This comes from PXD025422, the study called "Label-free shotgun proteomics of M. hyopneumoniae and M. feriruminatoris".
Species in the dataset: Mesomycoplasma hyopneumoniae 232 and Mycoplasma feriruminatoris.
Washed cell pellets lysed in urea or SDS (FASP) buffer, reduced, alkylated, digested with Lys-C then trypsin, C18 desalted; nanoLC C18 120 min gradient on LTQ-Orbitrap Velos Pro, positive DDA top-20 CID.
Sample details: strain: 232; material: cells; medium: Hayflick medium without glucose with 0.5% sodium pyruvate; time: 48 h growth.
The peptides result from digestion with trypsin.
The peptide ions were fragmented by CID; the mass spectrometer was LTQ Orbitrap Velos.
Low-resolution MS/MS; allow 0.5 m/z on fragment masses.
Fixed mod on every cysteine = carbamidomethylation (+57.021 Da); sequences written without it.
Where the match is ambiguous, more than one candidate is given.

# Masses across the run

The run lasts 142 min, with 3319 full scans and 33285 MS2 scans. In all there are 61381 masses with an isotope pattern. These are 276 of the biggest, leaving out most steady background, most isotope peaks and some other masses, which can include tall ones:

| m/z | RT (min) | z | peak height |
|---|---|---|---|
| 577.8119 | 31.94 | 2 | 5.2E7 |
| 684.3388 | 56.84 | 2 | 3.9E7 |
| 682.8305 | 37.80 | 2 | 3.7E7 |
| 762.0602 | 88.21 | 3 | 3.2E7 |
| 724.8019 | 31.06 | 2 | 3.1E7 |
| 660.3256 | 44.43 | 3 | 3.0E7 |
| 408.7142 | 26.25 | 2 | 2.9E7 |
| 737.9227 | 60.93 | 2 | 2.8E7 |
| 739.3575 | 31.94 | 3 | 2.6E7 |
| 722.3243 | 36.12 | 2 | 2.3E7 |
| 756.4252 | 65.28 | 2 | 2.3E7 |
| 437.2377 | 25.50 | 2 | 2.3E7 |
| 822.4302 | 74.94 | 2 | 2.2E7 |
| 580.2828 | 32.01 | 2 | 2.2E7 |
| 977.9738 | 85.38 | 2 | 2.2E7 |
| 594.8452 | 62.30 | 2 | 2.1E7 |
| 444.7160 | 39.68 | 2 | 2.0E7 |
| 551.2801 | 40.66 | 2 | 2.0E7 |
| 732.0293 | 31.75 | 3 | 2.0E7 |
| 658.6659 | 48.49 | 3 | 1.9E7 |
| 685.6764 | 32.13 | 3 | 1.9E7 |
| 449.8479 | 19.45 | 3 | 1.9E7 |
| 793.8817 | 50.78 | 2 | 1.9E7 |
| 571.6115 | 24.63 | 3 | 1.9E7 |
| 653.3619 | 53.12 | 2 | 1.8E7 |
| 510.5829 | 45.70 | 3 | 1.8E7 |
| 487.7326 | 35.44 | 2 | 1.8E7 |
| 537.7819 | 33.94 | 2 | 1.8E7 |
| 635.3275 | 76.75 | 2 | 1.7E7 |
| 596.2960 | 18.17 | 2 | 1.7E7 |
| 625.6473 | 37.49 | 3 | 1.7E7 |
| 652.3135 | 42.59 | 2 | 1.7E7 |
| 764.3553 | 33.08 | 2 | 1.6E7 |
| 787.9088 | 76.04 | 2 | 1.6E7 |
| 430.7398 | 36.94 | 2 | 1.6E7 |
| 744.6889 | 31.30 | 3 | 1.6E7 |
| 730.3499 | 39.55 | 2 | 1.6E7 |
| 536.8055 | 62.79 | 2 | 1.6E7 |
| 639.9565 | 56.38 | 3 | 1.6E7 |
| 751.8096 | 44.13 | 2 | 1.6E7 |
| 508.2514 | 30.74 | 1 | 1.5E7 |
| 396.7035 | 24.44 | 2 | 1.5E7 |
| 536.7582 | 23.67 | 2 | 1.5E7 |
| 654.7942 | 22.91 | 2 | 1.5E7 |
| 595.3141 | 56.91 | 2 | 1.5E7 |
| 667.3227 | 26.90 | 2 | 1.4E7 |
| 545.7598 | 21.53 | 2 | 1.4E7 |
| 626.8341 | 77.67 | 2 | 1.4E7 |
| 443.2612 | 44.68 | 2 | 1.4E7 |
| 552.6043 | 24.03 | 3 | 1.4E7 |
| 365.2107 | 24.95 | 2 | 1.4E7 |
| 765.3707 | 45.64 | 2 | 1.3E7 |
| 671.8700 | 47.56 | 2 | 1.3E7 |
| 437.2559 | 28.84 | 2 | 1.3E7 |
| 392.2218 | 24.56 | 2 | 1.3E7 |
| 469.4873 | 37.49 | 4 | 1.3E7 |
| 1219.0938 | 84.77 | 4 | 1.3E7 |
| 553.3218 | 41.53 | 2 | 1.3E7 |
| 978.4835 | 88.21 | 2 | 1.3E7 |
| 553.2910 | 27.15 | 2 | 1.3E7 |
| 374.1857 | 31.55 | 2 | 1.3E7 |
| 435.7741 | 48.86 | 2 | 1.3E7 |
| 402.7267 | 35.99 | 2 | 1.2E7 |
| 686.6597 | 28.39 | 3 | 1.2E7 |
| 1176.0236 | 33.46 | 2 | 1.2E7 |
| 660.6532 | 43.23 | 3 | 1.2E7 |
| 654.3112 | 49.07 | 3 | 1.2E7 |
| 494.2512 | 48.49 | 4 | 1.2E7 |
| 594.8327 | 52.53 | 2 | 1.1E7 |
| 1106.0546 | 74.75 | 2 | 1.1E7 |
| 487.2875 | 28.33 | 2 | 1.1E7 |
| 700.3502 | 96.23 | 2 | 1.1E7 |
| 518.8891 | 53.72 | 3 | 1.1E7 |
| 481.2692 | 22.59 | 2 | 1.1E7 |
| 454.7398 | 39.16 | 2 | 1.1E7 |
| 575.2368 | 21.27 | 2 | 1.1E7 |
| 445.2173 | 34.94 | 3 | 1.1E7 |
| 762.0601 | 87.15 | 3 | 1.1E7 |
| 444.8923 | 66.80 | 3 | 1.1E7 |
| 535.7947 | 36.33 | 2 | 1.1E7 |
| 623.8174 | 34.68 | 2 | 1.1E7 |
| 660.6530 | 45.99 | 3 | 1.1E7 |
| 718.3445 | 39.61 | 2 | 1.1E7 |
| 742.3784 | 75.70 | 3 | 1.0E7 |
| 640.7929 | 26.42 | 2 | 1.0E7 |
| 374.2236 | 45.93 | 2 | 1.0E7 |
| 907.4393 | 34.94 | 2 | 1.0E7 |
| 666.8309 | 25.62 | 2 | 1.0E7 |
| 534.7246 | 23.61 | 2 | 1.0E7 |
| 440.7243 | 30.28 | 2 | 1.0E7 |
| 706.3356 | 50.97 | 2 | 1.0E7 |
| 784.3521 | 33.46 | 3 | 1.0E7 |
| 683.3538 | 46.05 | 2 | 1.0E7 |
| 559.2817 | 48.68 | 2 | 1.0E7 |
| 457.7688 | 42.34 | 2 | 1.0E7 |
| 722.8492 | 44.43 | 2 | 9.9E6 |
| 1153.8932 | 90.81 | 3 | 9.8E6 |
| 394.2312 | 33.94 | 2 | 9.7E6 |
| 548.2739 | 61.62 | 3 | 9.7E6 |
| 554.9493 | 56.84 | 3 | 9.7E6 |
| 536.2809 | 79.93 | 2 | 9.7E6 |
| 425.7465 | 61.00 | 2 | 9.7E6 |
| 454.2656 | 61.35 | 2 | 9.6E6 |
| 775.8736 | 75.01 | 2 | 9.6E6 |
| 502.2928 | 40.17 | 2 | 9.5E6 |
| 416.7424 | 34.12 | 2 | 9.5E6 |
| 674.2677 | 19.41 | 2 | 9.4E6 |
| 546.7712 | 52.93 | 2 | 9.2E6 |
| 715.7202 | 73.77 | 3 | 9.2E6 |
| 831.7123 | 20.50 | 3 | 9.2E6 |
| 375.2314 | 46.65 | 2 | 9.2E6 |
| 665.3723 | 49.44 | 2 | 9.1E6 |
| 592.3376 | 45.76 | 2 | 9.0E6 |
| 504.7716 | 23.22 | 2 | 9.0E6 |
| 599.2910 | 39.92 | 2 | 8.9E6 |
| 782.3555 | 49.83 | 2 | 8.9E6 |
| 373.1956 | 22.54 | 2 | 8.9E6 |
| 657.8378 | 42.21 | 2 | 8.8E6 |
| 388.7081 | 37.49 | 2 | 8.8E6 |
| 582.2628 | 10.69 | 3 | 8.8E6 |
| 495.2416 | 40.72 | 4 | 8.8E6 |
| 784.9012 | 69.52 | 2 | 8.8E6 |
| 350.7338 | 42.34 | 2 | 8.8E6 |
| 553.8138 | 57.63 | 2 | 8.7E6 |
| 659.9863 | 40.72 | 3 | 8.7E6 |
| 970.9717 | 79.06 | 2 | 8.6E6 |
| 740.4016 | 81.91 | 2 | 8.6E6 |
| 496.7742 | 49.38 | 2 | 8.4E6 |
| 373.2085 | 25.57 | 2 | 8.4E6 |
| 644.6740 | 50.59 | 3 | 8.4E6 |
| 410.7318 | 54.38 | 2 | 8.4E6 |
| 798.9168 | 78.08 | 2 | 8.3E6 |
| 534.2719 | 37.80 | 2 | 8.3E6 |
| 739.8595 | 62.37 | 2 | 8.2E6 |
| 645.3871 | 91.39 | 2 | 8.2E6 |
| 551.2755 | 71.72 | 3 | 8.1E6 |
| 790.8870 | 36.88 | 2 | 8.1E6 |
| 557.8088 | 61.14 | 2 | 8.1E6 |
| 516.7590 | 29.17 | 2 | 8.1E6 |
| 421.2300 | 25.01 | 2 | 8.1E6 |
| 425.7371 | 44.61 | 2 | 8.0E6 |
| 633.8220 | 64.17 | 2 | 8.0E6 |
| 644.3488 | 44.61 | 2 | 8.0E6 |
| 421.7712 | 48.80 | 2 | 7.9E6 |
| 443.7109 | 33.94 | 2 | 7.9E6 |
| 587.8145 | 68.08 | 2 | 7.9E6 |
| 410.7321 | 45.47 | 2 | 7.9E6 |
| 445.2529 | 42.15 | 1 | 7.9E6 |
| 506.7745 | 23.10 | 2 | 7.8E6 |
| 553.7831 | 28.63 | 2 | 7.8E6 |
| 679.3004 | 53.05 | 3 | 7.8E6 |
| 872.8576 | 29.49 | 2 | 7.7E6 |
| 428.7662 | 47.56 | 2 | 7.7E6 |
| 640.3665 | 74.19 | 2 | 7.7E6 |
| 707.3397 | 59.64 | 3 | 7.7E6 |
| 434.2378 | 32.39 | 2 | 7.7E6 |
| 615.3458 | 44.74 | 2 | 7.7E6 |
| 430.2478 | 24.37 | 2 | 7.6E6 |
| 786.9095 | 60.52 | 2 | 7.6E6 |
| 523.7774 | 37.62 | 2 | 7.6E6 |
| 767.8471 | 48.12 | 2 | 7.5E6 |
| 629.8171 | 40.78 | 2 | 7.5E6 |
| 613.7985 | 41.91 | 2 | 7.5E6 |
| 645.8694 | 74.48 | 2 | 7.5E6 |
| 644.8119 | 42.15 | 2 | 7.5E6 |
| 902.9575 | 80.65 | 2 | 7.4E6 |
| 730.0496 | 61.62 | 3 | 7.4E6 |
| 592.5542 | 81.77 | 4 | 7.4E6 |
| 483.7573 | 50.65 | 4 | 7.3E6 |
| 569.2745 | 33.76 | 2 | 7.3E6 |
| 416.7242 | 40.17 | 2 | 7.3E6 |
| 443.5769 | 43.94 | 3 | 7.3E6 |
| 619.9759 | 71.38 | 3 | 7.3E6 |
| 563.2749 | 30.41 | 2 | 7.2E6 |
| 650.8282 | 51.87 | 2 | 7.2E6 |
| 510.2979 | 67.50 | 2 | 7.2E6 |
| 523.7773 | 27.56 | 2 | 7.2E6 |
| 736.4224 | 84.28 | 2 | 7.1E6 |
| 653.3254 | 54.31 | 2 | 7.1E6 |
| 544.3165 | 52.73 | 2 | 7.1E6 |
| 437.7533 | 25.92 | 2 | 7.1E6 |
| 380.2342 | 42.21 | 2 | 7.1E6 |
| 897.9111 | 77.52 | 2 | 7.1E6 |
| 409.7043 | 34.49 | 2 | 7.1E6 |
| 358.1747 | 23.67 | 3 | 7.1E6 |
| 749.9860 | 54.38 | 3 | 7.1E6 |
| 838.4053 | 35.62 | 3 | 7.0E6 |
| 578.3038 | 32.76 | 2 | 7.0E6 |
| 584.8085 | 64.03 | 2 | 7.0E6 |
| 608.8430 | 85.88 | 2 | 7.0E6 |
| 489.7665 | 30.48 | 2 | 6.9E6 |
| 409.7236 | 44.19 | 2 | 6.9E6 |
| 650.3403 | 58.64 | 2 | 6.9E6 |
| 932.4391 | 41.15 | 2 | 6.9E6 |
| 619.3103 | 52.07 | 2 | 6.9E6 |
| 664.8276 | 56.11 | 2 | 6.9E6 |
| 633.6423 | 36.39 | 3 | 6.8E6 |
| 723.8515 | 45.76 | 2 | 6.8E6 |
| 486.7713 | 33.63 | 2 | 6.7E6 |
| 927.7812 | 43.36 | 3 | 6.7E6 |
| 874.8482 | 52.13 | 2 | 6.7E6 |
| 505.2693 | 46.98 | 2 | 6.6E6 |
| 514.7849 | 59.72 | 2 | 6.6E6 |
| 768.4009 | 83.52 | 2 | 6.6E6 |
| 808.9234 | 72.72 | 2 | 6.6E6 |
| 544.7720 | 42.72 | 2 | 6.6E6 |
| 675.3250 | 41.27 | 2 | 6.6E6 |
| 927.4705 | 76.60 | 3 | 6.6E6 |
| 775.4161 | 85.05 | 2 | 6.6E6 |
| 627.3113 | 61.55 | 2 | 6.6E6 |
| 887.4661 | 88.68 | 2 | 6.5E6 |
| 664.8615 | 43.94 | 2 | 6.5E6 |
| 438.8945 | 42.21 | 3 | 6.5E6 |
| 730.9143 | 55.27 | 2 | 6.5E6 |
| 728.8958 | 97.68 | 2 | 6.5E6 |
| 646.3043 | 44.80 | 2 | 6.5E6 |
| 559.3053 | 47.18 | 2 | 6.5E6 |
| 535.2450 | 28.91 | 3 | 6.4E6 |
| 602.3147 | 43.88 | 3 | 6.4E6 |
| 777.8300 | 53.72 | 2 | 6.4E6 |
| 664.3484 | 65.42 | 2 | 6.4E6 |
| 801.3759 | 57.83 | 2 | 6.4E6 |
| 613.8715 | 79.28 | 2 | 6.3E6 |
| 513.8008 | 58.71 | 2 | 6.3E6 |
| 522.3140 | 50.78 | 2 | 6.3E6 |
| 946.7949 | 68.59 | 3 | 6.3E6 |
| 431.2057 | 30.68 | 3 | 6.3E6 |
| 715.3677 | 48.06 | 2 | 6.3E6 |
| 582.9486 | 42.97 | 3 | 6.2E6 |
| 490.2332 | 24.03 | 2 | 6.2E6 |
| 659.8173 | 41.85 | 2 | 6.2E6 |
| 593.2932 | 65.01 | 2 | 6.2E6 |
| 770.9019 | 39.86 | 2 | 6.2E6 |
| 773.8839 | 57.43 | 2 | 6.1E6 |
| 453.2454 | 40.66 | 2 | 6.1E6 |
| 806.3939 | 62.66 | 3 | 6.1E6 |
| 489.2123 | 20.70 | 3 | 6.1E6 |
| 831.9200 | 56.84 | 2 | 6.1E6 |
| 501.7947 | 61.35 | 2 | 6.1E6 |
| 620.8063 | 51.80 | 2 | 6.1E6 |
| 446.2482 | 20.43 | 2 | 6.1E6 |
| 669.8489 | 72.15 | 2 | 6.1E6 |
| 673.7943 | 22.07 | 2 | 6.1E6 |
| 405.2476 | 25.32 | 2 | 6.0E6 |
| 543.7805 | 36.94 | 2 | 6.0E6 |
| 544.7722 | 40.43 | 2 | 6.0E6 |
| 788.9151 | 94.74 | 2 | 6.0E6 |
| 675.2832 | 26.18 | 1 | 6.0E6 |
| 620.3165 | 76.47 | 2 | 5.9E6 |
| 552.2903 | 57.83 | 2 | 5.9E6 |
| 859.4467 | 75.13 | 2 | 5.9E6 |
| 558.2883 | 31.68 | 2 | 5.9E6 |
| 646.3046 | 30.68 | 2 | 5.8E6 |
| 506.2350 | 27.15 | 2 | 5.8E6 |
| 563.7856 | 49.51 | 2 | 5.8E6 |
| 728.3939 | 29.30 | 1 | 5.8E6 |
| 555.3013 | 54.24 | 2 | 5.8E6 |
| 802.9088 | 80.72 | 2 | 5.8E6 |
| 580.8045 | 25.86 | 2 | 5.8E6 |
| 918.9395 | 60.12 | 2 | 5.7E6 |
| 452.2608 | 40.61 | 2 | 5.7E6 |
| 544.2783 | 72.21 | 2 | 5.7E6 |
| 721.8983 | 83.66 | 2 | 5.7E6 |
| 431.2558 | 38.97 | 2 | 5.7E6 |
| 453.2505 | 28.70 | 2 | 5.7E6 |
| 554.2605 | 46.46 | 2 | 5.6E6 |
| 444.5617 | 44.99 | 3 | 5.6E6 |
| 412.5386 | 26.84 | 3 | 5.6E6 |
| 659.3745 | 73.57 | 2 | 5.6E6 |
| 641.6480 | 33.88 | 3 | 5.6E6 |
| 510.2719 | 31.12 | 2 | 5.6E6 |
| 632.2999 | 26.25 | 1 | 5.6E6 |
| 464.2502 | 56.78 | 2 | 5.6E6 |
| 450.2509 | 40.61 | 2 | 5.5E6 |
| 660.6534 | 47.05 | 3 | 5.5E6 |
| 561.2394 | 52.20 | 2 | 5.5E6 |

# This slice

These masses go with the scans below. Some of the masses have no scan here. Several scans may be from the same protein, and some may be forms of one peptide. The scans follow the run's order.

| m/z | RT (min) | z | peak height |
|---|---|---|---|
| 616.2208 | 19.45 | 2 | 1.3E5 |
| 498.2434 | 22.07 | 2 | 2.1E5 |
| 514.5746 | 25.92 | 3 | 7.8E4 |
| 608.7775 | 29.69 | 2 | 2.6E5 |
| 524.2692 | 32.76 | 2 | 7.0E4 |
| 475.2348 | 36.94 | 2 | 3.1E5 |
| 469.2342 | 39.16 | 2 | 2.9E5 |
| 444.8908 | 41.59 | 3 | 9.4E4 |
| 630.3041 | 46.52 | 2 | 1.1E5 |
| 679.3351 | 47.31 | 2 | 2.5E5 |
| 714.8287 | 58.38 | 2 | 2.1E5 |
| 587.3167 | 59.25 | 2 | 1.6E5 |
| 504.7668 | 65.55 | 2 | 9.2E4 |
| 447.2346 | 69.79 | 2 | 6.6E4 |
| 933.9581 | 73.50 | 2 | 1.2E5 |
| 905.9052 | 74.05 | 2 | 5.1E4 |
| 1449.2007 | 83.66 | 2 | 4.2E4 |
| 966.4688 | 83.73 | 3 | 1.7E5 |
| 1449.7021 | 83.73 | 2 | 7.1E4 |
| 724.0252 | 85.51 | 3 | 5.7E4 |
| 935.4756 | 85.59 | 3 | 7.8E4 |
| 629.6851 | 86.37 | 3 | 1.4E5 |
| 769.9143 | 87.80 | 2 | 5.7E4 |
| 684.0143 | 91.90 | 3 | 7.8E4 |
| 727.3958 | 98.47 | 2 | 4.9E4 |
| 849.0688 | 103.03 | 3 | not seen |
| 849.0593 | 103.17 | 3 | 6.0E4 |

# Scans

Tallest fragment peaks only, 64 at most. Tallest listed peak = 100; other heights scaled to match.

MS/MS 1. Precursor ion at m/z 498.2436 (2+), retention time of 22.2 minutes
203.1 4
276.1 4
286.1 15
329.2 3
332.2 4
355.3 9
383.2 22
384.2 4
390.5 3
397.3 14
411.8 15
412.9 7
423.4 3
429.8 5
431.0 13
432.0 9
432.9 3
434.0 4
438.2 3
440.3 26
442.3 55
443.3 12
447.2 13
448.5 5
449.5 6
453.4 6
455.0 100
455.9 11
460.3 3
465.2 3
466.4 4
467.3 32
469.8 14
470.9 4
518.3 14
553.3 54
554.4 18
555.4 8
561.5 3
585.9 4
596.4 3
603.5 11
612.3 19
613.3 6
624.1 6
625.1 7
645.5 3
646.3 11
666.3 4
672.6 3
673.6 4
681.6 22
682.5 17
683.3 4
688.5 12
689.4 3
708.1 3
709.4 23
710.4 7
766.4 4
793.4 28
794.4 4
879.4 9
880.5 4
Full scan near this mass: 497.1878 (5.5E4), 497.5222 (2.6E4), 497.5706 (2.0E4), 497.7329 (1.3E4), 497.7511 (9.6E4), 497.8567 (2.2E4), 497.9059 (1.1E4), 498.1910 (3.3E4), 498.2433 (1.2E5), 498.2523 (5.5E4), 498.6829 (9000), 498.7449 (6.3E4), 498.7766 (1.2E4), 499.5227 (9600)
Suggested sequence: TTFQAGQDK
Probability: 90%
Also possible: none close
Protein: Transmembrane protein (mhp404, Q600Q1, Mesomycoplasma hyopneumoniae)
Explained peaks:
447.2 → y4
518.3 → y5
646.3 → y6
793.4 → y7
397.3 → y7++
203.1 → b2
332.2 → b3-H2O
460.3 → b4-H2O
794.4 → y7 isotope

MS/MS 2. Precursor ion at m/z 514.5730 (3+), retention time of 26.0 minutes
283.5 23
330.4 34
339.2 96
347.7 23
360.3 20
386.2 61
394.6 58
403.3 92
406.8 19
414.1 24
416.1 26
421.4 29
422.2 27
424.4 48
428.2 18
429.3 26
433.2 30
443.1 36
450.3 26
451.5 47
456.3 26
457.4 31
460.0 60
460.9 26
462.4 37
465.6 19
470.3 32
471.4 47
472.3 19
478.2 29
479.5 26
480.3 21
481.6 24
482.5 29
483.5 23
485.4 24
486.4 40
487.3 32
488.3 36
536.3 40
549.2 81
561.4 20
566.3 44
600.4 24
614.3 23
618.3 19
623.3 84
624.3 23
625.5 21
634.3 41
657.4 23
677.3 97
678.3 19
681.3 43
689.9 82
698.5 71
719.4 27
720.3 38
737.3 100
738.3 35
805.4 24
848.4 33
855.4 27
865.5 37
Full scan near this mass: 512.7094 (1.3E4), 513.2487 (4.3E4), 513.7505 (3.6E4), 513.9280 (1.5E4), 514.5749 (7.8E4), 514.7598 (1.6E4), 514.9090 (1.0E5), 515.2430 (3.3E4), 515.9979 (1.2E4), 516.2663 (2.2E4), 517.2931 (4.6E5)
Suggested sequence: DRNYQQNSNFQK
Probability: 99%
Also possible: none close
Protein: Transmembrane protein (mhp404, Q600Q1, Mesomycoplasma hyopneumoniae)
Explained peaks:
422.2 → y3
536.3 → y4
623.3 → y5
737.3 → y6
865.5 → y7
433.2 → y7++
386.2 → b3
549.2 → b4
677.3 → b5
339.2 → b5++
805.4 → b6
403.3 → b6++
460.0 → b7++
634.3 → b10++
698.5 → b11++
624.3 → y5 isotope
678.3 → b5 isotope
738.3 → y6 isotope

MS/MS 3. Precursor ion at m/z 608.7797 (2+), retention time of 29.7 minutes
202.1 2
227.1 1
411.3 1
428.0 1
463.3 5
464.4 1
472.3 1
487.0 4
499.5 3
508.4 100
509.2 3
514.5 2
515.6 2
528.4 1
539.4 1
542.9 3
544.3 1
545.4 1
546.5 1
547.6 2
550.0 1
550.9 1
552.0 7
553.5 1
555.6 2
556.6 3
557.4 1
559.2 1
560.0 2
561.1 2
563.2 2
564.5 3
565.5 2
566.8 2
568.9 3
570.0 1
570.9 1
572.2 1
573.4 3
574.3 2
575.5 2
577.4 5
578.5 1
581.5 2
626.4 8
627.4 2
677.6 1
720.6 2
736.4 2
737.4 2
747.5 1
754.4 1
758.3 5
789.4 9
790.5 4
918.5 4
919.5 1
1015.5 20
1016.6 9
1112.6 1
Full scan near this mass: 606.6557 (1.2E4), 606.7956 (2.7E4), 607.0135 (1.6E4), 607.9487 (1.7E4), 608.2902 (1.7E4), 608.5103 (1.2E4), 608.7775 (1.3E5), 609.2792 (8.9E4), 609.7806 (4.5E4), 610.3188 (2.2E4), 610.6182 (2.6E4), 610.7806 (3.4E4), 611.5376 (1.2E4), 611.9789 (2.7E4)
Suggested sequence: NSPEYYSQTK
Probability: 99%
Also possible: none close
Protein: Transmembrane protein (mhp404, Q600Q1, Mesomycoplasma hyopneumoniae)
Explained peaks:
463.3 → y4
626.4 → y5
789.4 → y6
918.5 → y7
1015.5 → y8
508.4 → y8++
552.0 → y9++
202.1 → b2
542.9 → y9-H2O++
573.4 → b5-H2O
464.4 → y4 isotope
627.4 → y5 isotope
790.5 → y6 isotope
919.5 → y7 isotope
1016.6 → y8 isotope

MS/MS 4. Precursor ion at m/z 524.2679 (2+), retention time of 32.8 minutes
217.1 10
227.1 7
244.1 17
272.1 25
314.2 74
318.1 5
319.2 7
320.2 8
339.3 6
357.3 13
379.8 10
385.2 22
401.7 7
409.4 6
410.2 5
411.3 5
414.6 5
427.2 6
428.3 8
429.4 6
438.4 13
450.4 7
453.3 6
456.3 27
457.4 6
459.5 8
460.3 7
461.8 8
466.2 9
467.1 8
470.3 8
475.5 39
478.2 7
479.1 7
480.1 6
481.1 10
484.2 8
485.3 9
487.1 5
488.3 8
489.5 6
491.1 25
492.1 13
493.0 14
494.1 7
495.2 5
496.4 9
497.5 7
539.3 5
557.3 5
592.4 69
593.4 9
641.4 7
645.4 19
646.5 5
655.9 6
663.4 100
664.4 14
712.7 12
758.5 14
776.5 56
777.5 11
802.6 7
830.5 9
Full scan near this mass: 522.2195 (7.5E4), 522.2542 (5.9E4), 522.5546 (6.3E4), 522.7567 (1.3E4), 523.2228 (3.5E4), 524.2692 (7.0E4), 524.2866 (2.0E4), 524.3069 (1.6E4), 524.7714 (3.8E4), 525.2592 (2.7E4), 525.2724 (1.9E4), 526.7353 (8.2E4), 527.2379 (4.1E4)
Suggested sequence: N(+0.98)GVLATDQTK
Probability: 98%
Also possible: none close
Protein: Lipoprotein (mhp502, Q600F3, Mesomycoplasma hyopneumoniae)
Explained peaks:
592.4 → y5
663.4 → y6
776.5 → y7
272.1 → b3
385.2 → b4
456.3 → b5
557.3 → b6
539.3 → b6-H2O
244.1 → a3
357.3 → a4
428.3 → a5
438.4 → y8++ or b5-H2O
457.4 → b5 isotope
593.4 → y5 isotope
664.4 → y6 isotope
777.5 → y7 isotope

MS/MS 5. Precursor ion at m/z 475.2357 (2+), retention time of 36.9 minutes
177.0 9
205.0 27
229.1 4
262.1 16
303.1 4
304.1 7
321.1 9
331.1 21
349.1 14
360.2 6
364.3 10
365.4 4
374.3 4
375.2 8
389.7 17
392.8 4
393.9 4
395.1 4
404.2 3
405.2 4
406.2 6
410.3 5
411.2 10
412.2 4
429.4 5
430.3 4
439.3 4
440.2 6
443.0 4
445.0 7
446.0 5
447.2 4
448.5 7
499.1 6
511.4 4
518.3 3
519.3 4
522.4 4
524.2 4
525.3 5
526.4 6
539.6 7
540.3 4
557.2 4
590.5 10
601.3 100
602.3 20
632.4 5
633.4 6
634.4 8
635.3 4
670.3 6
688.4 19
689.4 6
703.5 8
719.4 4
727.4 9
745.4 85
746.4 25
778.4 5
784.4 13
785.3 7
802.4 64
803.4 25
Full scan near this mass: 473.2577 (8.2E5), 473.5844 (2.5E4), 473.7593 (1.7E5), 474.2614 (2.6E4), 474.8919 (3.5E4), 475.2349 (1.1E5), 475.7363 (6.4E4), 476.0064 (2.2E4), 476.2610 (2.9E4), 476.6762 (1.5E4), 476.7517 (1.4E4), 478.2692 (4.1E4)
Suggested sequence: FGGSPEIDK
Probability: 99%
Also possible: none close
Protein: Lipoprotein (mhp502, Q600F3, Mesomycoplasma hyopneumoniae)
Explained peaks:
375.2 → y3
601.3 → y5
745.4 → y7
802.4 → y8
205.0 → b2
349.1 → b4
803.4 → b8
727.4 → y7-H2O
364.3 → y7-H2O++
784.4 → y8-H2O
331.1 → b4-H2O
557.2 → b6-H2O
177.0 → a2
321.1 → a4
262.1 → y2 or b3
688.4 → y6 or b7
602.3 → y5 isotope
746.4 → y7 isotope

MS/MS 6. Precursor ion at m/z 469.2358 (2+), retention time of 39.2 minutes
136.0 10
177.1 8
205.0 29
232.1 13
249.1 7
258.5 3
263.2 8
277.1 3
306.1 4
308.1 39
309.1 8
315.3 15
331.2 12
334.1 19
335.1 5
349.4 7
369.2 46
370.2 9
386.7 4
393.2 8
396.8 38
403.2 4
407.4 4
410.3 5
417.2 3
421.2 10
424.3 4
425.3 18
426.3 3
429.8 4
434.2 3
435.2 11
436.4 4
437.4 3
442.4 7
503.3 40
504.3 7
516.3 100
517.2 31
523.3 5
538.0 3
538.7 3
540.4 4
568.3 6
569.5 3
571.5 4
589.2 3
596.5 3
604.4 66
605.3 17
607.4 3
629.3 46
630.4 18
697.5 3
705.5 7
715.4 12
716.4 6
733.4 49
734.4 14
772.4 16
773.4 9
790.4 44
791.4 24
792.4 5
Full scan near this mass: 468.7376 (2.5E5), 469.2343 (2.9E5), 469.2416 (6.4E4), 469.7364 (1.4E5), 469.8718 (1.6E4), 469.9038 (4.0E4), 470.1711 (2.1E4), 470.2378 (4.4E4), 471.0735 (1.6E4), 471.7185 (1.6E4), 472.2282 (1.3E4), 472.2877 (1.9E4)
Suggested sequence: FGETGDALK
Probability: 99%
Also possible: none close
Protein: Lipoprotein (mhp502, Q600F3, Mesomycoplasma hyopneumoniae)
Explained peaks:
331.2 → y3
503.3 → y5
604.4 → y6
733.4 → y7
790.4 → y8
205.0 → b2
334.1 → b3
435.2 → b4
607.4 → b6
791.4 → b8
715.4 → y7-H2O
772.4 → y8-H2O
417.2 → b4-H2O
589.2 → b6-H2O
177.1 → a2
306.1 → a3
436.4 → b4 isotope
504.3 → y5 isotope
605.3 → y6 isotope
734.4 → y7 isotope
792.4 → b8 isotope

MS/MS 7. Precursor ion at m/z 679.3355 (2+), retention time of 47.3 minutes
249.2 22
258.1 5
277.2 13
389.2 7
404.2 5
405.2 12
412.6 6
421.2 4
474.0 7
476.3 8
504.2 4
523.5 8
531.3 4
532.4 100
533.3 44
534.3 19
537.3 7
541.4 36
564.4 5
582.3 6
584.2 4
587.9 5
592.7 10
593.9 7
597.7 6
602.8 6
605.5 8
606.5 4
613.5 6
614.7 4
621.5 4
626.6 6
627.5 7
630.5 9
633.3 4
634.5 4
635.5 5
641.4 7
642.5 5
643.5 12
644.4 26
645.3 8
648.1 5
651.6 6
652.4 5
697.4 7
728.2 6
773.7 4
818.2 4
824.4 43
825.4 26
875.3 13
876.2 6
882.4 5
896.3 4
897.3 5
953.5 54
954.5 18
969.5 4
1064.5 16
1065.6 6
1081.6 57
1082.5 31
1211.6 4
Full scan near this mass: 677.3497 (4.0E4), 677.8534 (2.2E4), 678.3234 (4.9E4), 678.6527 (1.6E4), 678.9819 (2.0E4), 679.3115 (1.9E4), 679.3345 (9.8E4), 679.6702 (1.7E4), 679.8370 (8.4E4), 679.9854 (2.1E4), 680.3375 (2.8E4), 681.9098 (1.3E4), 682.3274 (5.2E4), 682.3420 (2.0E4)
Suggested sequence: YIQEYQGSLEK
Probability: 99%
Also possible: none close
Protein: Lipoprotein (mhp502, Q600F3, Mesomycoplasma hyopneumoniae)
Explained peaks:
389.2 → y3
476.3 → y4
533.3 → y5
824.4 → y7
953.5 → y8
1081.6 → y9
541.4 → y9++
277.2 → b2
405.2 → b3
534.3 → b4
697.4 → b5
825.4 → b6
882.4 → b7
969.5 → b8
1211.6 → b10
644.4 → y6-NH3
532.4 → y9-H2O++
249.2 → a2
1064.5 → b9-H2O or y9-NH3
645.3 → y6-NH3 isotope
954.5 → y8 isotope

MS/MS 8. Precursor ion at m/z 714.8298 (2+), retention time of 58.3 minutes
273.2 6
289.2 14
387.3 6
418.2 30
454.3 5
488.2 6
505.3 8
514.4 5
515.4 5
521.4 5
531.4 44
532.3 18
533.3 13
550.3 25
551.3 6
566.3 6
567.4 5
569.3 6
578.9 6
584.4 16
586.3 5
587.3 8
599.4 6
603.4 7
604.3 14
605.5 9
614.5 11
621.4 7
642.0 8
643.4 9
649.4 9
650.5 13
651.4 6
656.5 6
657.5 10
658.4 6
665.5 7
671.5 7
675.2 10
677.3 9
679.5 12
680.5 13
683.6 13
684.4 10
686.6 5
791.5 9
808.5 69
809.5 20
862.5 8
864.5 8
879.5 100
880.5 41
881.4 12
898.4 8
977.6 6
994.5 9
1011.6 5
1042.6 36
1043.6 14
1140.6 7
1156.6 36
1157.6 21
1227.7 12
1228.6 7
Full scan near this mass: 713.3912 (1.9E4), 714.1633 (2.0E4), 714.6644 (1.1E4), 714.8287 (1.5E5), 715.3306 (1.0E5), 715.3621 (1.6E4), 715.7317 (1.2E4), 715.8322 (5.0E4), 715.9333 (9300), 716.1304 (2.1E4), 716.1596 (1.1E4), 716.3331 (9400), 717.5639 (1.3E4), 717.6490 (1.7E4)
Suggested sequence: NSANYANYLENR
Probability: 99%
Also possible: none close
Protein: Transmembrane protein (mhp404, Q600Q1, Mesomycoplasma hyopneumoniae)
Explained peaks:
289.2 → y2
418.2 → y3
531.4 → y4
808.5 → y6
879.5 → y7
1042.6 → y8
1156.6 → y9
578.9 → y9++
1227.7 → y10
614.5 → y10++
273.2 → b3
387.3 → b4
550.3 → b5
621.4 → b6
898.4 → b8
1011.6 → b9
1140.6 → b10
514.4 → y4-NH3
862.5 → y7-NH3
603.4 → b6-H2O
604.3 → b6-NH3
994.5 → b9-NH3
551.3 → b5 isotope
809.5 → y6 isotope
880.5 → y7 isotope
1043.6 → y8 isotope
1157.6 → y9 isotope
1228.6 → y10 isotope

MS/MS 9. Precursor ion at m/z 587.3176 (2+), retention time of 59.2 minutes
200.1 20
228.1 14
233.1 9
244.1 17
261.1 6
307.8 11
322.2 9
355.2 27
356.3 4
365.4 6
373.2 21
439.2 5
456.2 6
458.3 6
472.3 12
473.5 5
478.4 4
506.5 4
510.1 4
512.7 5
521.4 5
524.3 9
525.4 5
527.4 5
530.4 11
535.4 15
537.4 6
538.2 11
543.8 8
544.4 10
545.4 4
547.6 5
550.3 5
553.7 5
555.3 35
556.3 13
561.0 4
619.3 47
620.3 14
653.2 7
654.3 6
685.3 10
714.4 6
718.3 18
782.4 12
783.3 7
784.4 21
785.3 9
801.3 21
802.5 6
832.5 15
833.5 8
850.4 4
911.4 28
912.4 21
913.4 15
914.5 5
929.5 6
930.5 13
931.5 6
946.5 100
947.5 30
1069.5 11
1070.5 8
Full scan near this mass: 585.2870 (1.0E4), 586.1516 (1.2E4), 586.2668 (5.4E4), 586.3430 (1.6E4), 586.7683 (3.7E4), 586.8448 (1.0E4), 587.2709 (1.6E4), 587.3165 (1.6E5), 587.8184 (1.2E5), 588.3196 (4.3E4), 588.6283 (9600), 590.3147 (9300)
Suggested sequence: NINNVFVEPK
Probability: 99%
Also possible: none close
Protein: Transmembrane protein (mhp404, Q600Q1, Mesomycoplasma hyopneumoniae)
Explained peaks:
244.1 → y2
373.2 → y3
472.3 → y4
619.3 → y5
718.3 → y6
832.5 → y7
946.5 → y8
530.4 → y9++
228.1 → b2
456.2 → b4
555.3 → b5
801.3 → b7
930.5 → b8
355.2 → y3-H2O
929.5 → y8-NH3
439.2 → b4-NH3
537.4 → b5-H2O
538.2 → b5-NH3
685.3 → b6-NH3
784.4 → b7-NH3
200.1 → a2
527.4 → a5
356.3 → y3-H2O isotope
556.3 → b5 isotope
620.3 → y5 isotope
785.3 → b7-NH3 isotope
802.5 → b7 isotope
833.5 → y7 isotope
931.5 → b8 isotope
947.5 → y8 isotope

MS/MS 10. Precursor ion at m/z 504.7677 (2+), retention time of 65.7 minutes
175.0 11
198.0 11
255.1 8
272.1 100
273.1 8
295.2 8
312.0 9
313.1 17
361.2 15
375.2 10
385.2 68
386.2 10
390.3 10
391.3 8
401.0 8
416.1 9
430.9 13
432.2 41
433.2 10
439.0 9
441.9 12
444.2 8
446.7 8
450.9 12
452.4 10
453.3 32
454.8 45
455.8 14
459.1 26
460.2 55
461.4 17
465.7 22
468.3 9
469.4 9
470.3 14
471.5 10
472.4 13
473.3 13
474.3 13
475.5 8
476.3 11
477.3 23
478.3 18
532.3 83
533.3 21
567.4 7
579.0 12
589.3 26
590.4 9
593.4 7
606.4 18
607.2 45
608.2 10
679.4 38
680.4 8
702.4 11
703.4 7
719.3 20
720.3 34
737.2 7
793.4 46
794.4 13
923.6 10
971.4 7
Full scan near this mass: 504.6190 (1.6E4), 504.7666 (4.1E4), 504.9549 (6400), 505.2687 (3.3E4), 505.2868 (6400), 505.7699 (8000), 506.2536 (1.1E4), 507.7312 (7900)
Suggested sequence: QSNFFIPR
Probability: 99%
Also possible: none close
Protein: Transmembrane protein (mhp404, Q600Q1, Mesomycoplasma hyopneumoniae)
Explained peaks:
175.0 → y1
272.1 → y2
385.2 → y3
532.3 → y4
679.4 → y5
793.4 → y6
477.3 → b4
737.2 → b6
255.1 → y2-NH3
198.0 → b2-H2O
312.0 → b3-H2O
313.1 → b3-NH3
459.1 → b4-H2O
460.2 → b4-NH3
607.2 → b5-NH3
719.3 → b6-H2O
720.3 → b6-NH3
386.2 → y3 isotope
533.3 → y4 isotope
608.2 → b5-NH3 isotope
680.4 → y5 isotope
794.4 → y6 isotope

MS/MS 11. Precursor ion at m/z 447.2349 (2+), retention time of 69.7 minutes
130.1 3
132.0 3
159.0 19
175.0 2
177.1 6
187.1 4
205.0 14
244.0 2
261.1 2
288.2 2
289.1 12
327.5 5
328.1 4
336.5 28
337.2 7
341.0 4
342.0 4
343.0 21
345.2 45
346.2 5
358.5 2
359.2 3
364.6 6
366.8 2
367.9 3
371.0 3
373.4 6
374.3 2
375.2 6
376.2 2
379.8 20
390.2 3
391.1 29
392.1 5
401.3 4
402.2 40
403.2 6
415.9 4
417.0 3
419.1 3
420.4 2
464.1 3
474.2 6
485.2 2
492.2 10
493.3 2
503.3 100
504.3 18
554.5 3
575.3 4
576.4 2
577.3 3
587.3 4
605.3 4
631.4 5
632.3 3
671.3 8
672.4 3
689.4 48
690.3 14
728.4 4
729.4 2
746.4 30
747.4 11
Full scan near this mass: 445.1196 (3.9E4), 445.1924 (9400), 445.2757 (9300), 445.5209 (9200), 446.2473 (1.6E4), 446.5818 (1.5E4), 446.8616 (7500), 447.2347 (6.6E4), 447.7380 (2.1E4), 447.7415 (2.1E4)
Suggested sequence: FGWTLNR
Probability: 99%
Also possible: none close
Protein: Lipoprotein (mhp502, Q600F3, Mesomycoplasma hyopneumoniae)
Explained peaks:
175.0 → y1
289.1 → y2
402.2 → y3
503.3 → y4
689.4 → y5
345.2 → y5++
746.4 → y6
205.0 → b2
391.1 → b3
492.2 → b4
605.3 → b5
671.3 → y5-H2O
728.4 → y6-H2O
187.1 → b2-H2O
474.2 → b4-H2O
587.3 → b5-H2O
177.1 → a2
577.3 → a5
159.0 → imm(W)
392.1 → b3 isotope
403.2 → y3 isotope
493.3 → b4 isotope
504.3 → y4 isotope
672.4 → y5-H2O isotope
690.3 → y5 isotope
747.4 → y6 isotope

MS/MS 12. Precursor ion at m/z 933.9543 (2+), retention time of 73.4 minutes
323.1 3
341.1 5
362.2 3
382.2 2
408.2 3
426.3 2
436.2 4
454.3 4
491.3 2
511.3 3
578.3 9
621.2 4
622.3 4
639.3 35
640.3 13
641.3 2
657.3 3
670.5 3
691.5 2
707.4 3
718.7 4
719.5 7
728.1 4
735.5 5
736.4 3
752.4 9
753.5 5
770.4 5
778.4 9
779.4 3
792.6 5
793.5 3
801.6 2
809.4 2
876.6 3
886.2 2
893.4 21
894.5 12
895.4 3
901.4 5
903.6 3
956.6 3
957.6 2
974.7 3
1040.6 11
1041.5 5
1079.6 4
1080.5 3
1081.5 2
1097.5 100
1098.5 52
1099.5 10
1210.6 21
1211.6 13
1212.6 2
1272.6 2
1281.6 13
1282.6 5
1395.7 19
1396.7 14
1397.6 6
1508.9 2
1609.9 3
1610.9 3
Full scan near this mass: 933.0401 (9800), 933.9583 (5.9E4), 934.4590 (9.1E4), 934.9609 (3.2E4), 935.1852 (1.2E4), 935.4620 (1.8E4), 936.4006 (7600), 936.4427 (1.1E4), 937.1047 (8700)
Suggested sequence: EQTINAIGFDSLSESQK
Probability: 99%
Also possible: none close
Protein: Lipoprotein (mhp502, Q600F3, Mesomycoplasma hyopneumoniae)
Explained peaks:
362.2 → y3
491.3 → y4
578.3 → y5
691.5 → y6
778.4 → y7
893.4 → y8
1040.6 → y9
1097.5 → y10
1210.6 → y11
1281.6 → y12
1395.7 → y13
1508.9 → y14
1609.9 → y15
657.3 → b6
770.4 → b7
1079.6 → y10-H2O
341.1 → b3-H2O
454.3 → b4-H2O
639.3 → b6-H2O
752.4 → b7-H2O
809.4 → b8-H2O
956.6 → b9-H2O
1272.6 → b12-NH3
779.4 → y7 isotope
894.5 → y8 isotope
1041.5 → y9 isotope
1098.5 → y10 isotope
1211.6 → y11 isotope
1282.6 → y12 isotope
1396.7 → y13 isotope
1610.9 → y15 isotope

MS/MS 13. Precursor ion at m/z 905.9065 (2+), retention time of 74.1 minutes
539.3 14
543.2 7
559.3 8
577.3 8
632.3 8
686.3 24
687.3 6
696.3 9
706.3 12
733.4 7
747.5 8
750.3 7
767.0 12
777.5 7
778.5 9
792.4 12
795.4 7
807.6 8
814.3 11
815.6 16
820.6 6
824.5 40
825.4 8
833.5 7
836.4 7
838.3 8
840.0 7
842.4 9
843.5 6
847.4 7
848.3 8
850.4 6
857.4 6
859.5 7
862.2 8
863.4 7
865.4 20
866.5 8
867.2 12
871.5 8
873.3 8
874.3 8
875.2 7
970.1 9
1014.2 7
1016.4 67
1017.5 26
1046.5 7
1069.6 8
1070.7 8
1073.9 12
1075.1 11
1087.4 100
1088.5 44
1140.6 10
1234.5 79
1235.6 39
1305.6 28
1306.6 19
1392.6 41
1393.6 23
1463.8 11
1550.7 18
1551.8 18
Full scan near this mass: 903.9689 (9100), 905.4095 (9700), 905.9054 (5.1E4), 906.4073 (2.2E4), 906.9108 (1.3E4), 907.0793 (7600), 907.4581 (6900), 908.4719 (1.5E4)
Suggested sequence: YPSASAFADSQFNSYR
Probability: 99%
Also possible: none close
Protein: Lipoprotein (mhp502, Q600F3, Mesomycoplasma hyopneumoniae)
Explained peaks:
539.3 → y4
686.3 → y5
814.3 → y6
1016.4 → y8
1087.4 → y9
1234.5 → y10
1305.6 → y11
1392.6 → y12
1463.8 → y13
1550.7 → y14
824.5 → y15++
577.3 → b6
795.4 → b8
1069.6 → y9-H2O
767.0 → y14-H2O++
559.3 → b6-H2O
706.3 → b7-H2O
696.3 → a7
687.3 → y5 isotope
1017.5 → y8 isotope
1088.5 → y9 isotope
1235.6 → y10 isotope
1306.6 → y11 isotope
1393.6 → y12 isotope
1551.8 → y14 isotope

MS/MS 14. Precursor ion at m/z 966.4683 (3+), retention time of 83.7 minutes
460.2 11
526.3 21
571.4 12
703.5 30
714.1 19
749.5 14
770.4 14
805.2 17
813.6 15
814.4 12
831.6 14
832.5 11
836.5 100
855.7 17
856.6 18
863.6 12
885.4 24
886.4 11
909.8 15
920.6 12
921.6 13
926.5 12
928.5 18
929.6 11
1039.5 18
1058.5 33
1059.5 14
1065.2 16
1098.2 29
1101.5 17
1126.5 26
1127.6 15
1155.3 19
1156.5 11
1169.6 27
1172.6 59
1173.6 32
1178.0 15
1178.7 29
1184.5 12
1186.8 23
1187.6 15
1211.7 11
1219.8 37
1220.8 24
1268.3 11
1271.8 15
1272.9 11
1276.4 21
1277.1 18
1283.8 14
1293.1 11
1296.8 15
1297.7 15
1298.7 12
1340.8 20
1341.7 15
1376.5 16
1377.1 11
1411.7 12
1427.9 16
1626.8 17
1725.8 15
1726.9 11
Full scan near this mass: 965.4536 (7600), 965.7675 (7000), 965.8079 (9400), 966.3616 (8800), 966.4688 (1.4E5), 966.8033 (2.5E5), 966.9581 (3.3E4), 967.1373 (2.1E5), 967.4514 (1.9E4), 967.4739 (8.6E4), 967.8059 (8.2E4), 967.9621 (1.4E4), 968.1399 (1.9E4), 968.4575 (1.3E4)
Suggested sequence: LSNPNPFDGNIQEAEVNLNQNEIEAK
Probability: 90%
Also possible: none close
Protein: Transmembrane protein (mhp404, Q600Q1, Mesomycoplasma hyopneumoniae)
Explained peaks:
460.2 → y4
703.5 → y6
1058.5 → y9
1172.6 → y10
1271.8 → y11
921.6 → y16++
1186.8 → y21++
526.3 → b5
770.4 → b7
885.4 → b8
1169.6 → b11
714.1 → b13++
749.5 → b14++
1626.8 → b15
1725.8 → b16
863.6 → b16++
920.6 → b17++
1098.2 → b20++
1155.3 → b21++
1219.8 → b22++
1276.4 → b23++
1340.8 → b24++
1376.5 → b25++
886.4 → b8 isotope
1059.5 → y9 isotope
1173.6 → y10 isotope
1272.9 → y11 isotope
1726.9 → b16 isotope

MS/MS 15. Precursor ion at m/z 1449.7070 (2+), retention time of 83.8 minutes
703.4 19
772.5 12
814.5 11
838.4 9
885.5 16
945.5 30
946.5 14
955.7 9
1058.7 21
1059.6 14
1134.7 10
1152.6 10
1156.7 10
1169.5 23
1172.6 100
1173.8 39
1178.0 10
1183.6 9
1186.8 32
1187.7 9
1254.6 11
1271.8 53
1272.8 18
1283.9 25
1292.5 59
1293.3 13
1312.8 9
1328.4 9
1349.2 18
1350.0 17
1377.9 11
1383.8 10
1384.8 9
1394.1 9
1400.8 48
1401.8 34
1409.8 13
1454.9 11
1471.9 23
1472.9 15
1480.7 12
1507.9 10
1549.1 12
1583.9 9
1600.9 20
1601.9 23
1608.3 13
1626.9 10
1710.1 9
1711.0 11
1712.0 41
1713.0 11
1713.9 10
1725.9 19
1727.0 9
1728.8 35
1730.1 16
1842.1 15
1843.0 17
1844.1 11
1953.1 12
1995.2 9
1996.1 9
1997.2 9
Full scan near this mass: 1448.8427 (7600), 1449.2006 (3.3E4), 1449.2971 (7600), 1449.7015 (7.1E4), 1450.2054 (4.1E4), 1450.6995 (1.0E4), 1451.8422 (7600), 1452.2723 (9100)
Suggested sequence: LSNPNPFDGNIQEAEVNLNQNEIEAK isolated at M+1
Probability: 98%
Also possible: none close
Protein: Transmembrane protein (mhp404, Q600Q1, Mesomycoplasma hyopneumoniae)
Explained peaks:
703.4 → y6
945.5 → y8
1058.7 → y9
1172.6 → y10
1271.8 → y11
1400.8 → y12
1471.9 → y13
1600.9 → y14
1728.8 → y15
1842.1 → y16
1186.8 → y21++
1292.5 → y23++
1349.2 → y24++
885.5 → b8
1169.5 → b11
1626.9 → b15
1725.9 → b16
1953.1 → b18
814.5 → y7-NH3
1254.6 → y11-NH3
1583.9 → y14-NH3
1711.0 → y15-H2O
1152.6 → b11-NH3
1409.8 → b13-NH3
1480.7 → b14-NH3
1383.8 → y12-NH3 or y25-H2O++
946.5 → y8 isotope
1059.6 → y9 isotope
1173.8 → y10 isotope
1272.8 → y11 isotope
1401.8 → y12 isotope
1472.9 → y13 isotope
1601.9 → y14 isotope
1727.0 → b16 isotope
1843.0 → y16 isotope

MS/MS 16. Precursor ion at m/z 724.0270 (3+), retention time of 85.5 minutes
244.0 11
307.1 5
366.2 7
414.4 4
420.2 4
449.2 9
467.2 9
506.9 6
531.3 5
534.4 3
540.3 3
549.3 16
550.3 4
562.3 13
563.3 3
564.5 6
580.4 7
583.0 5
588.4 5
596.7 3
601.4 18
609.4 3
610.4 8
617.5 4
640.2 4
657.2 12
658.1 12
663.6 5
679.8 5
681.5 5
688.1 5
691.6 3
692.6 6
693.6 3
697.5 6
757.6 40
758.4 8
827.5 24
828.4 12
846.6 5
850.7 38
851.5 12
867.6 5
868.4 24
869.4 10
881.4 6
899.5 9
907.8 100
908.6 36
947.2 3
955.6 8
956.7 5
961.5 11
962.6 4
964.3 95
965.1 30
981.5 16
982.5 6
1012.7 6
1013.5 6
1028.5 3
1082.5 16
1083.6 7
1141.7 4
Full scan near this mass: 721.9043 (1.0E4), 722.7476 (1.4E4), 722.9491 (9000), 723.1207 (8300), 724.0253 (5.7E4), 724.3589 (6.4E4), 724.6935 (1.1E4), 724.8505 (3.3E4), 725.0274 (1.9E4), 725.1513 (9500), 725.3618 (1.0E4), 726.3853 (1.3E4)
Suggested sequence: DQINWVTWDGKPSGYYLK
Probability: 99%
Also possible: none close
Protein: Lipoprotein (mhp502, Q600F3, Mesomycoplasma hyopneumoniae)
Explained peaks:
827.5 → y7
506.9 → y9++
564.5 → y10++
757.6 → y13++
850.7 → y14++
907.8 → y15++
964.3 → y16++
244.0 → b2
640.2 → b5-NH3
657.2 → b5 or y11++
828.4 → y7 isotope

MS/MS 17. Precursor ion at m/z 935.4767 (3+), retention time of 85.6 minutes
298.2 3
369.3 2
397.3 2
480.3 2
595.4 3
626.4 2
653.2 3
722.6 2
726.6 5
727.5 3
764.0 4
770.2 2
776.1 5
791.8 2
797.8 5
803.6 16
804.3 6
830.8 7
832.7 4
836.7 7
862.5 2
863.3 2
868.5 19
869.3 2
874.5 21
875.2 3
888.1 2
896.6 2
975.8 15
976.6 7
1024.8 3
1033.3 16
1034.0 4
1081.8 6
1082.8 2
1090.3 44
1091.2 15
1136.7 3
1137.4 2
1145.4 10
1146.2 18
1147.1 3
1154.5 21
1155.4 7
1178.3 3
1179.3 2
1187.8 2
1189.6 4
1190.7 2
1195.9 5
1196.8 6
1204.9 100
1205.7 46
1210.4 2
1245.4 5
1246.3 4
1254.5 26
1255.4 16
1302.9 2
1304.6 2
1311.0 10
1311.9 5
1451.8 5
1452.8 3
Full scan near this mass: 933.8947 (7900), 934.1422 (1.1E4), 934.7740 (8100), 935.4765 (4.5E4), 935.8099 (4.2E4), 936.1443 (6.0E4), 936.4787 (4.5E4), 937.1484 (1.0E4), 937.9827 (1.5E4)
Suggested sequence: AILVTQNDGTQLVFDSDQHELGYLK
Probability: 99%
Also possible: none close
Protein: Lipoprotein (mhp502, Q600F3, Mesomycoplasma hyopneumoniae)
Explained peaks:
1189.6 → y10
595.4 → y10++
1304.6 → y11
1451.8 → y12
726.6 → y12++
776.1 → y13++
832.7 → y14++
896.6 → y15++
975.8 → y17++
1090.3 → y19++
1204.9 → y21++
803.6 → y21+++
1311.0 → y23++
874.5 → y23+++
298.2 → b3
397.3 → b4
626.4 → b6
868.5 → y23-H2O+++ or y23-NH3+++
1033.3 → y18++ or b19-H2O++
1145.4 → y20-H2O++ or y20-NH3++
1154.5 → y20++ or b21-H2O++
1254.5 → y22++ or b12
1190.7 → y10 isotope
1452.8 → y12 isotope

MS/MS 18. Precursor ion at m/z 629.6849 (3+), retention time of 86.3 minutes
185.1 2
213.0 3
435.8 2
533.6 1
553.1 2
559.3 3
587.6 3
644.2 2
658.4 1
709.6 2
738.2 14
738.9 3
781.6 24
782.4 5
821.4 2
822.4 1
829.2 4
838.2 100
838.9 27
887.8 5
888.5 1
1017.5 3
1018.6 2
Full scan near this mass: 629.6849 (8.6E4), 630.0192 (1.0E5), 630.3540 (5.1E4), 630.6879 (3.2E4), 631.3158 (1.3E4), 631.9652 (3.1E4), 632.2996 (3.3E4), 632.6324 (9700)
Suggested sequence: IVLSGMLRPVPSDFIDK
Probability: 99%
Also possible: none close
Protein: Lipoprotein (mhp502, Q600F3, Mesomycoplasma hyopneumoniae)
Explained peaks:
821.4 → y7
1017.5 → y9
587.6 → y10++
709.6 → y12++
738.2 → y13++
781.6 → y14++
838.2 → y15++
559.3 → y15+++
887.8 → y16++
213.0 → b2
829.2 → y15-H2O++
1018.6 → y9 isotope

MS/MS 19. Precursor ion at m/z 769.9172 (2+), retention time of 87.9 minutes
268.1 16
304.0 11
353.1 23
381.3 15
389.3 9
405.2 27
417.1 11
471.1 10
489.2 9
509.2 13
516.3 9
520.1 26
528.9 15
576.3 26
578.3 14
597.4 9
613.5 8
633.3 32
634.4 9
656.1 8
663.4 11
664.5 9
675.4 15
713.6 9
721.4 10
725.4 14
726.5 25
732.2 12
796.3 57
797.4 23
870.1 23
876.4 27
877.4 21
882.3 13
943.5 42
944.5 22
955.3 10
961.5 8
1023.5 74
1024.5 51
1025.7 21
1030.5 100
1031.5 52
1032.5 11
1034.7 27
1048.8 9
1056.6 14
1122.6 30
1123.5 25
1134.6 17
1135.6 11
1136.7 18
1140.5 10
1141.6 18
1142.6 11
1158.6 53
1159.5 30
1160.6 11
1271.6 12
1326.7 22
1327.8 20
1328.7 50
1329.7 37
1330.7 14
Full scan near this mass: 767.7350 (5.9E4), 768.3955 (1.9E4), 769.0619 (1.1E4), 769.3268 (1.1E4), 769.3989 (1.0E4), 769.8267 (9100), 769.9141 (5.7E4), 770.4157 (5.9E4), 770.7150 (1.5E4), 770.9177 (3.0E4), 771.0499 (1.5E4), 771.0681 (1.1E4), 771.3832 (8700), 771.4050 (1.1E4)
Suggested sequence: LVGFVFNSVSNDIK
Probability: 90%
Also possible: none close
Protein: Transmembrane protein (mhp404, Q600Q1, Mesomycoplasma hyopneumoniae)
Explained peaks:
489.2 → y4
576.3 → y5
675.4 → y6
876.4 → y8
1023.5 → y9
1122.6 → y10
1326.7 → y12
713.6 → y13++
417.1 → b4
516.3 → b5
663.4 → b6
389.3 → a4
1024.5 → y9 isotope
1123.5 → y10 isotope
1327.8 → y12 isotope

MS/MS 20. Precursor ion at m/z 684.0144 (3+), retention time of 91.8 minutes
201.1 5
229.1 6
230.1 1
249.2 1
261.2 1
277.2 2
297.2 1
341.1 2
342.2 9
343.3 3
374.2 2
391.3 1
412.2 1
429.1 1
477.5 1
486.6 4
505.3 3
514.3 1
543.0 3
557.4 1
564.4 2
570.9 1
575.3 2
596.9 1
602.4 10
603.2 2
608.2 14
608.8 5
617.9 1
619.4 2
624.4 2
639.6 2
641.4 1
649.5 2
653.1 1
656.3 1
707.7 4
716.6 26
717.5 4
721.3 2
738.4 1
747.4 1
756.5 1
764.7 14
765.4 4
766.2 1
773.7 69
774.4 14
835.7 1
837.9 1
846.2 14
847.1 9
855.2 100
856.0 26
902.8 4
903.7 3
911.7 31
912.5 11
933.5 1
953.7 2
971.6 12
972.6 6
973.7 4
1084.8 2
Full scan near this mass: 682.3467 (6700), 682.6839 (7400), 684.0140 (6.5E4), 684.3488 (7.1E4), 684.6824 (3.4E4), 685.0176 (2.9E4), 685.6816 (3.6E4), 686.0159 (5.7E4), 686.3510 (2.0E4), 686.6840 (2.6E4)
Suggested sequence: DLLYNSPYLPTVFDQHK
Probability: 99%
Also possible: none close
Protein: Lipoprotein (mhp502, Q600F3, Mesomycoplasma hyopneumoniae)
Explained peaks:
971.6 → y8
486.6 → y8++
1084.8 → y9
543.0 → y9++
716.6 → y12++
855.2 → y14++
911.7 → y15++
608.2 → y15+++
229.1 → b2
342.2 → b3
505.3 → b4
619.4 → b5
764.7 → y13-H2O++
846.2 → y14-H2O++
201.1 → a2
602.4 → b5-NH3 or y15-H2O+++
773.7 → y13++ or y6
972.6 → y8 isotope

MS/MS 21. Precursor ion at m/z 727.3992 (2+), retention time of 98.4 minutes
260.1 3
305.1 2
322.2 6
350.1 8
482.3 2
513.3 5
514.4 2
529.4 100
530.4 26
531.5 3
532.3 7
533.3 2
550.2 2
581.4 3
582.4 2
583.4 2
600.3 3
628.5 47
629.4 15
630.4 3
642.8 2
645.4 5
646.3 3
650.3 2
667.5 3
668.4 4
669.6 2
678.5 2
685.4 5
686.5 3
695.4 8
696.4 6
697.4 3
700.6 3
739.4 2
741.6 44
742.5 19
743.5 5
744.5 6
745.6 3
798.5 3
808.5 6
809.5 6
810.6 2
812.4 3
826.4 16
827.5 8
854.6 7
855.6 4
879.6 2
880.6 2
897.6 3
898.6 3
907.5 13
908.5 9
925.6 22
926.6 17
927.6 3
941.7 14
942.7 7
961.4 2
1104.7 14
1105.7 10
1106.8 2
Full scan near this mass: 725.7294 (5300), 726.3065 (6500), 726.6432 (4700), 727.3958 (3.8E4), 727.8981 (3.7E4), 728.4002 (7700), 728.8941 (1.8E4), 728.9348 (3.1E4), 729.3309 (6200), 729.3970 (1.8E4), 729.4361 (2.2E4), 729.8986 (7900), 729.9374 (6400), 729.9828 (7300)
Suggested sequence: WYYSLLVPGSLR
Probability: 99%
Also possible: none close
Protein: Lipoprotein (mhp502, Q600F3, Mesomycoplasma hyopneumoniae)
Explained peaks:
529.4 → y5
628.5 → y6
741.6 → y7
854.6 → y8
941.7 → y9
1104.7 → y10
350.1 → b2
513.3 → b3
600.3 → b4
826.4 → b6
925.6 → b7
695.4 → b5-H2O
808.5 → b6-H2O
907.5 → b7-H2O
322.2 → a2
685.4 → a5
798.5 → a6
897.6 → a7
514.4 → b3 isotope
530.4 → y5 isotope
629.4 → y6 isotope
742.5 → y7 isotope
827.5 → b6 isotope
855.6 → y8 isotope
908.5 → b7-H2O isotope
942.7 → y9 isotope
1105.7 → y10 isotope

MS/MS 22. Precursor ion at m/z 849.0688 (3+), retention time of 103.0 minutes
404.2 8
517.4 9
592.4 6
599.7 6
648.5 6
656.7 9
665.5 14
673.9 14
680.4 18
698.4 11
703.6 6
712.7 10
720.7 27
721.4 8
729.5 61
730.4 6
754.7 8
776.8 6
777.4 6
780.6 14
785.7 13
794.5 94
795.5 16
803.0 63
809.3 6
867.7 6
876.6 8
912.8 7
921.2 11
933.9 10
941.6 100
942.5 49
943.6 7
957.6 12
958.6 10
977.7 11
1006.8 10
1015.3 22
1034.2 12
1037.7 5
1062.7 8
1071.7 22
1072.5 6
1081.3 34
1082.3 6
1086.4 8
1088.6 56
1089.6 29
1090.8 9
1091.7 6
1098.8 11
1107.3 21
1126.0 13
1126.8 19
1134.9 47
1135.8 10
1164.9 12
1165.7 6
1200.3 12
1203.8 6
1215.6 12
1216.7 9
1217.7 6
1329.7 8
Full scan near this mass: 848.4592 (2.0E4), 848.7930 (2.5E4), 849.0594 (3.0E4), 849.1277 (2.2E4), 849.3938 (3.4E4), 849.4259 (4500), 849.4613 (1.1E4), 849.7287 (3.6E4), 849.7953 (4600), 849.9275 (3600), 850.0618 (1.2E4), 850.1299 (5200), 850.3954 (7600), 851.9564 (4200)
Suggested sequence: NYSNLLHEDENQFFNYLADAK
Probability: 90%
Also possible: none close
Protein: Transmembrane protein (mhp404, Q600Q1, Mesomycoplasma hyopneumoniae)
Explained peaks:
404.2 → y4
517.4 → y5
680.4 → y6
794.5 → y7
941.6 → y8
1088.6 → y9
921.2 → y15++
977.7 → y16++
1034.2 → y17++
1134.9 → y19++
592.4 → b5
1086.4 → b9
1215.6 → b10
1329.7 → b11
665.5 → b11++
729.5 → b12++
803.0 → b13++
876.6 → b14++
933.9 → b15++
1015.3 → b16++
1071.7 → b17++
1107.3 → b18++
1164.9 → b19++
1200.3 → b20++
777.4 → y7-NH3
867.7 → b14-H2O++
1062.7 → b17-H2O++
795.5 → y7 isotope
942.5 → y8 isotope
1089.6 → y9 isotope

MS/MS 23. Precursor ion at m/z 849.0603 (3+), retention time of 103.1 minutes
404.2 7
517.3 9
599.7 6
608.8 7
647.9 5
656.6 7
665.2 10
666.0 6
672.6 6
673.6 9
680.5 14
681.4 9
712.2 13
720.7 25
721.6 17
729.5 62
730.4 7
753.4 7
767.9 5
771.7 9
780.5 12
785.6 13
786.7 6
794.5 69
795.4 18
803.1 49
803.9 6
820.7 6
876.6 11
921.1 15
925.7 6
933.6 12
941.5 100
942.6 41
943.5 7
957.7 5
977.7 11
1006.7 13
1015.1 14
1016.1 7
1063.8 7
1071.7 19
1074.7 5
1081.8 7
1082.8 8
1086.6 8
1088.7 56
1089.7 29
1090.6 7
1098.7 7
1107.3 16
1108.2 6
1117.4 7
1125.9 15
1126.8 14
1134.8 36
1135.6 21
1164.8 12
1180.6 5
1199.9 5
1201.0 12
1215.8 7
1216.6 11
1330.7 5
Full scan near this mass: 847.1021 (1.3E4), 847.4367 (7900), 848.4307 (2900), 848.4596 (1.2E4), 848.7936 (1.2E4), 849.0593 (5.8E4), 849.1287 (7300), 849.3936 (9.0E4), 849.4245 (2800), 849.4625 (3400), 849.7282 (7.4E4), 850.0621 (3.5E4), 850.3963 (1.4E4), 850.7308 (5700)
The same precursor as scan 22 and at about the same time. Shared peaks include that scan's y5, y6, y7, y8, y9, y15++, y16++ and y19++.
Suggested sequence: NYSNLLHEDENQFFNYLADAK
Probability: 99%
Also possible: none close
Protein: Transmembrane protein (mhp404, Q600Q1, Mesomycoplasma hyopneumoniae)
Explained peaks:
404.2 → y4
517.3 → y5
680.5 → y6
794.5 → y7
941.5 → y8
1088.7 → y9
1216.6 → y10
1330.7 → y11
921.1 → y15++
977.7 → y16++
1134.8 → y19++
1086.6 → b9
1215.8 → b10
729.5 → b12++
803.1 → b13++
876.6 → b14++
933.6 → b15++
1015.1 → b16++
1071.7 → b17++
1107.3 → b18++
1164.8 → b19++
795.4 → y7 isotope
942.6 → y8 isotope
1089.7 → y9 isotope

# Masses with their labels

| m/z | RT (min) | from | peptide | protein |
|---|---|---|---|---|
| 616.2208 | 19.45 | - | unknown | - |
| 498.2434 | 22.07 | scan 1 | TTFQAGQDK | mhp404 |
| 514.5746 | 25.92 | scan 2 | DRNYQQNSNFQK | mhp404 |
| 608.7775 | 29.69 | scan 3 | NSPEYYSQTK | mhp404 |
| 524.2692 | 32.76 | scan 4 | N(+0.98)GVLATDQTK | mhp502 |
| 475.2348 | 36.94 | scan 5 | FGGSPEIDK | mhp502 |
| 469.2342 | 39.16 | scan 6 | FGETGDALK | mhp502 |
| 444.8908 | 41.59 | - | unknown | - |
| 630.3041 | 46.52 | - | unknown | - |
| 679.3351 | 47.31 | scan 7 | YIQEYQGSLEK | mhp502 |
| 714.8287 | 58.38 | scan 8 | NSANYANYLENR | mhp404 |
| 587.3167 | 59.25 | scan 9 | NINNVFVEPK | mhp404 |
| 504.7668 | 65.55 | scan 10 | QSNFFIPR | mhp404 |
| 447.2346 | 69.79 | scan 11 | FGWTLNR | mhp502 |
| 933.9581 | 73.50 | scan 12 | EQTINAIGFDSLSESQK | mhp502 |
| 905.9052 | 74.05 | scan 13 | YPSASAFADSQFNSYR | mhp502 |
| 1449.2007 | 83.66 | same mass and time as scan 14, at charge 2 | LSNPNPFDGNIQEAEVNLNQNEIEAK | mhp404 |
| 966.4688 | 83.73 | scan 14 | LSNPNPFDGNIQEAEVNLNQNEIEAK | mhp404 |
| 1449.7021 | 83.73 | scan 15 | LSNPNPFDGNIQEAEVNLNQNEIEAK isolated at M+1 | mhp404 |
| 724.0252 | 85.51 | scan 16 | DQINWVTWDGKPSGYYLK | mhp502 |
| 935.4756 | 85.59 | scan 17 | AILVTQNDGTQLVFDSDQHELGYLK | mhp502 |
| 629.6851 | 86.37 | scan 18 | IVLSGMLRPVPSDFIDK | mhp502 |
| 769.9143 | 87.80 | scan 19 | LVGFVFNSVSNDIK | mhp404 |
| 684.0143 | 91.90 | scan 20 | DLLYNSPYLPTVFDQHK | mhp502 |
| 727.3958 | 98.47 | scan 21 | WYYSLLVPGSLR | mhp502 |
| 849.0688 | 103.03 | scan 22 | NYSNLLHEDENQFFNYLADAK | mhp404 |
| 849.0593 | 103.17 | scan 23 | NYSNLLHEDENQFFNYLADAK | mhp404 |

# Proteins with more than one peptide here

- Scans 1, 2, 3, 8, 9, 10, 14, 15, 19, 22 and 23: 9 peptides of Transmembrane protein (mhp404, Q600Q1, Mesomycoplasma hyopneumoniae). These scans cover residues 19-26, 45-56, 65-121, 125-134, 143-163 and 443-456 of its 459 residues.
- Scans 4, 5, 6, 7, 11, 12, 13, 16, 17, 18, 20 and 21: 12 peptides of Lipoprotein (mhp502, Q600F3, Mesomycoplasma hyopneumoniae). These scans cover residues 83-92, 116-140, 181-198, 220-228, 270-280, 307-323, 340-348, 361-377, 409-441, 451-457 and 467-478 of its 938 residues.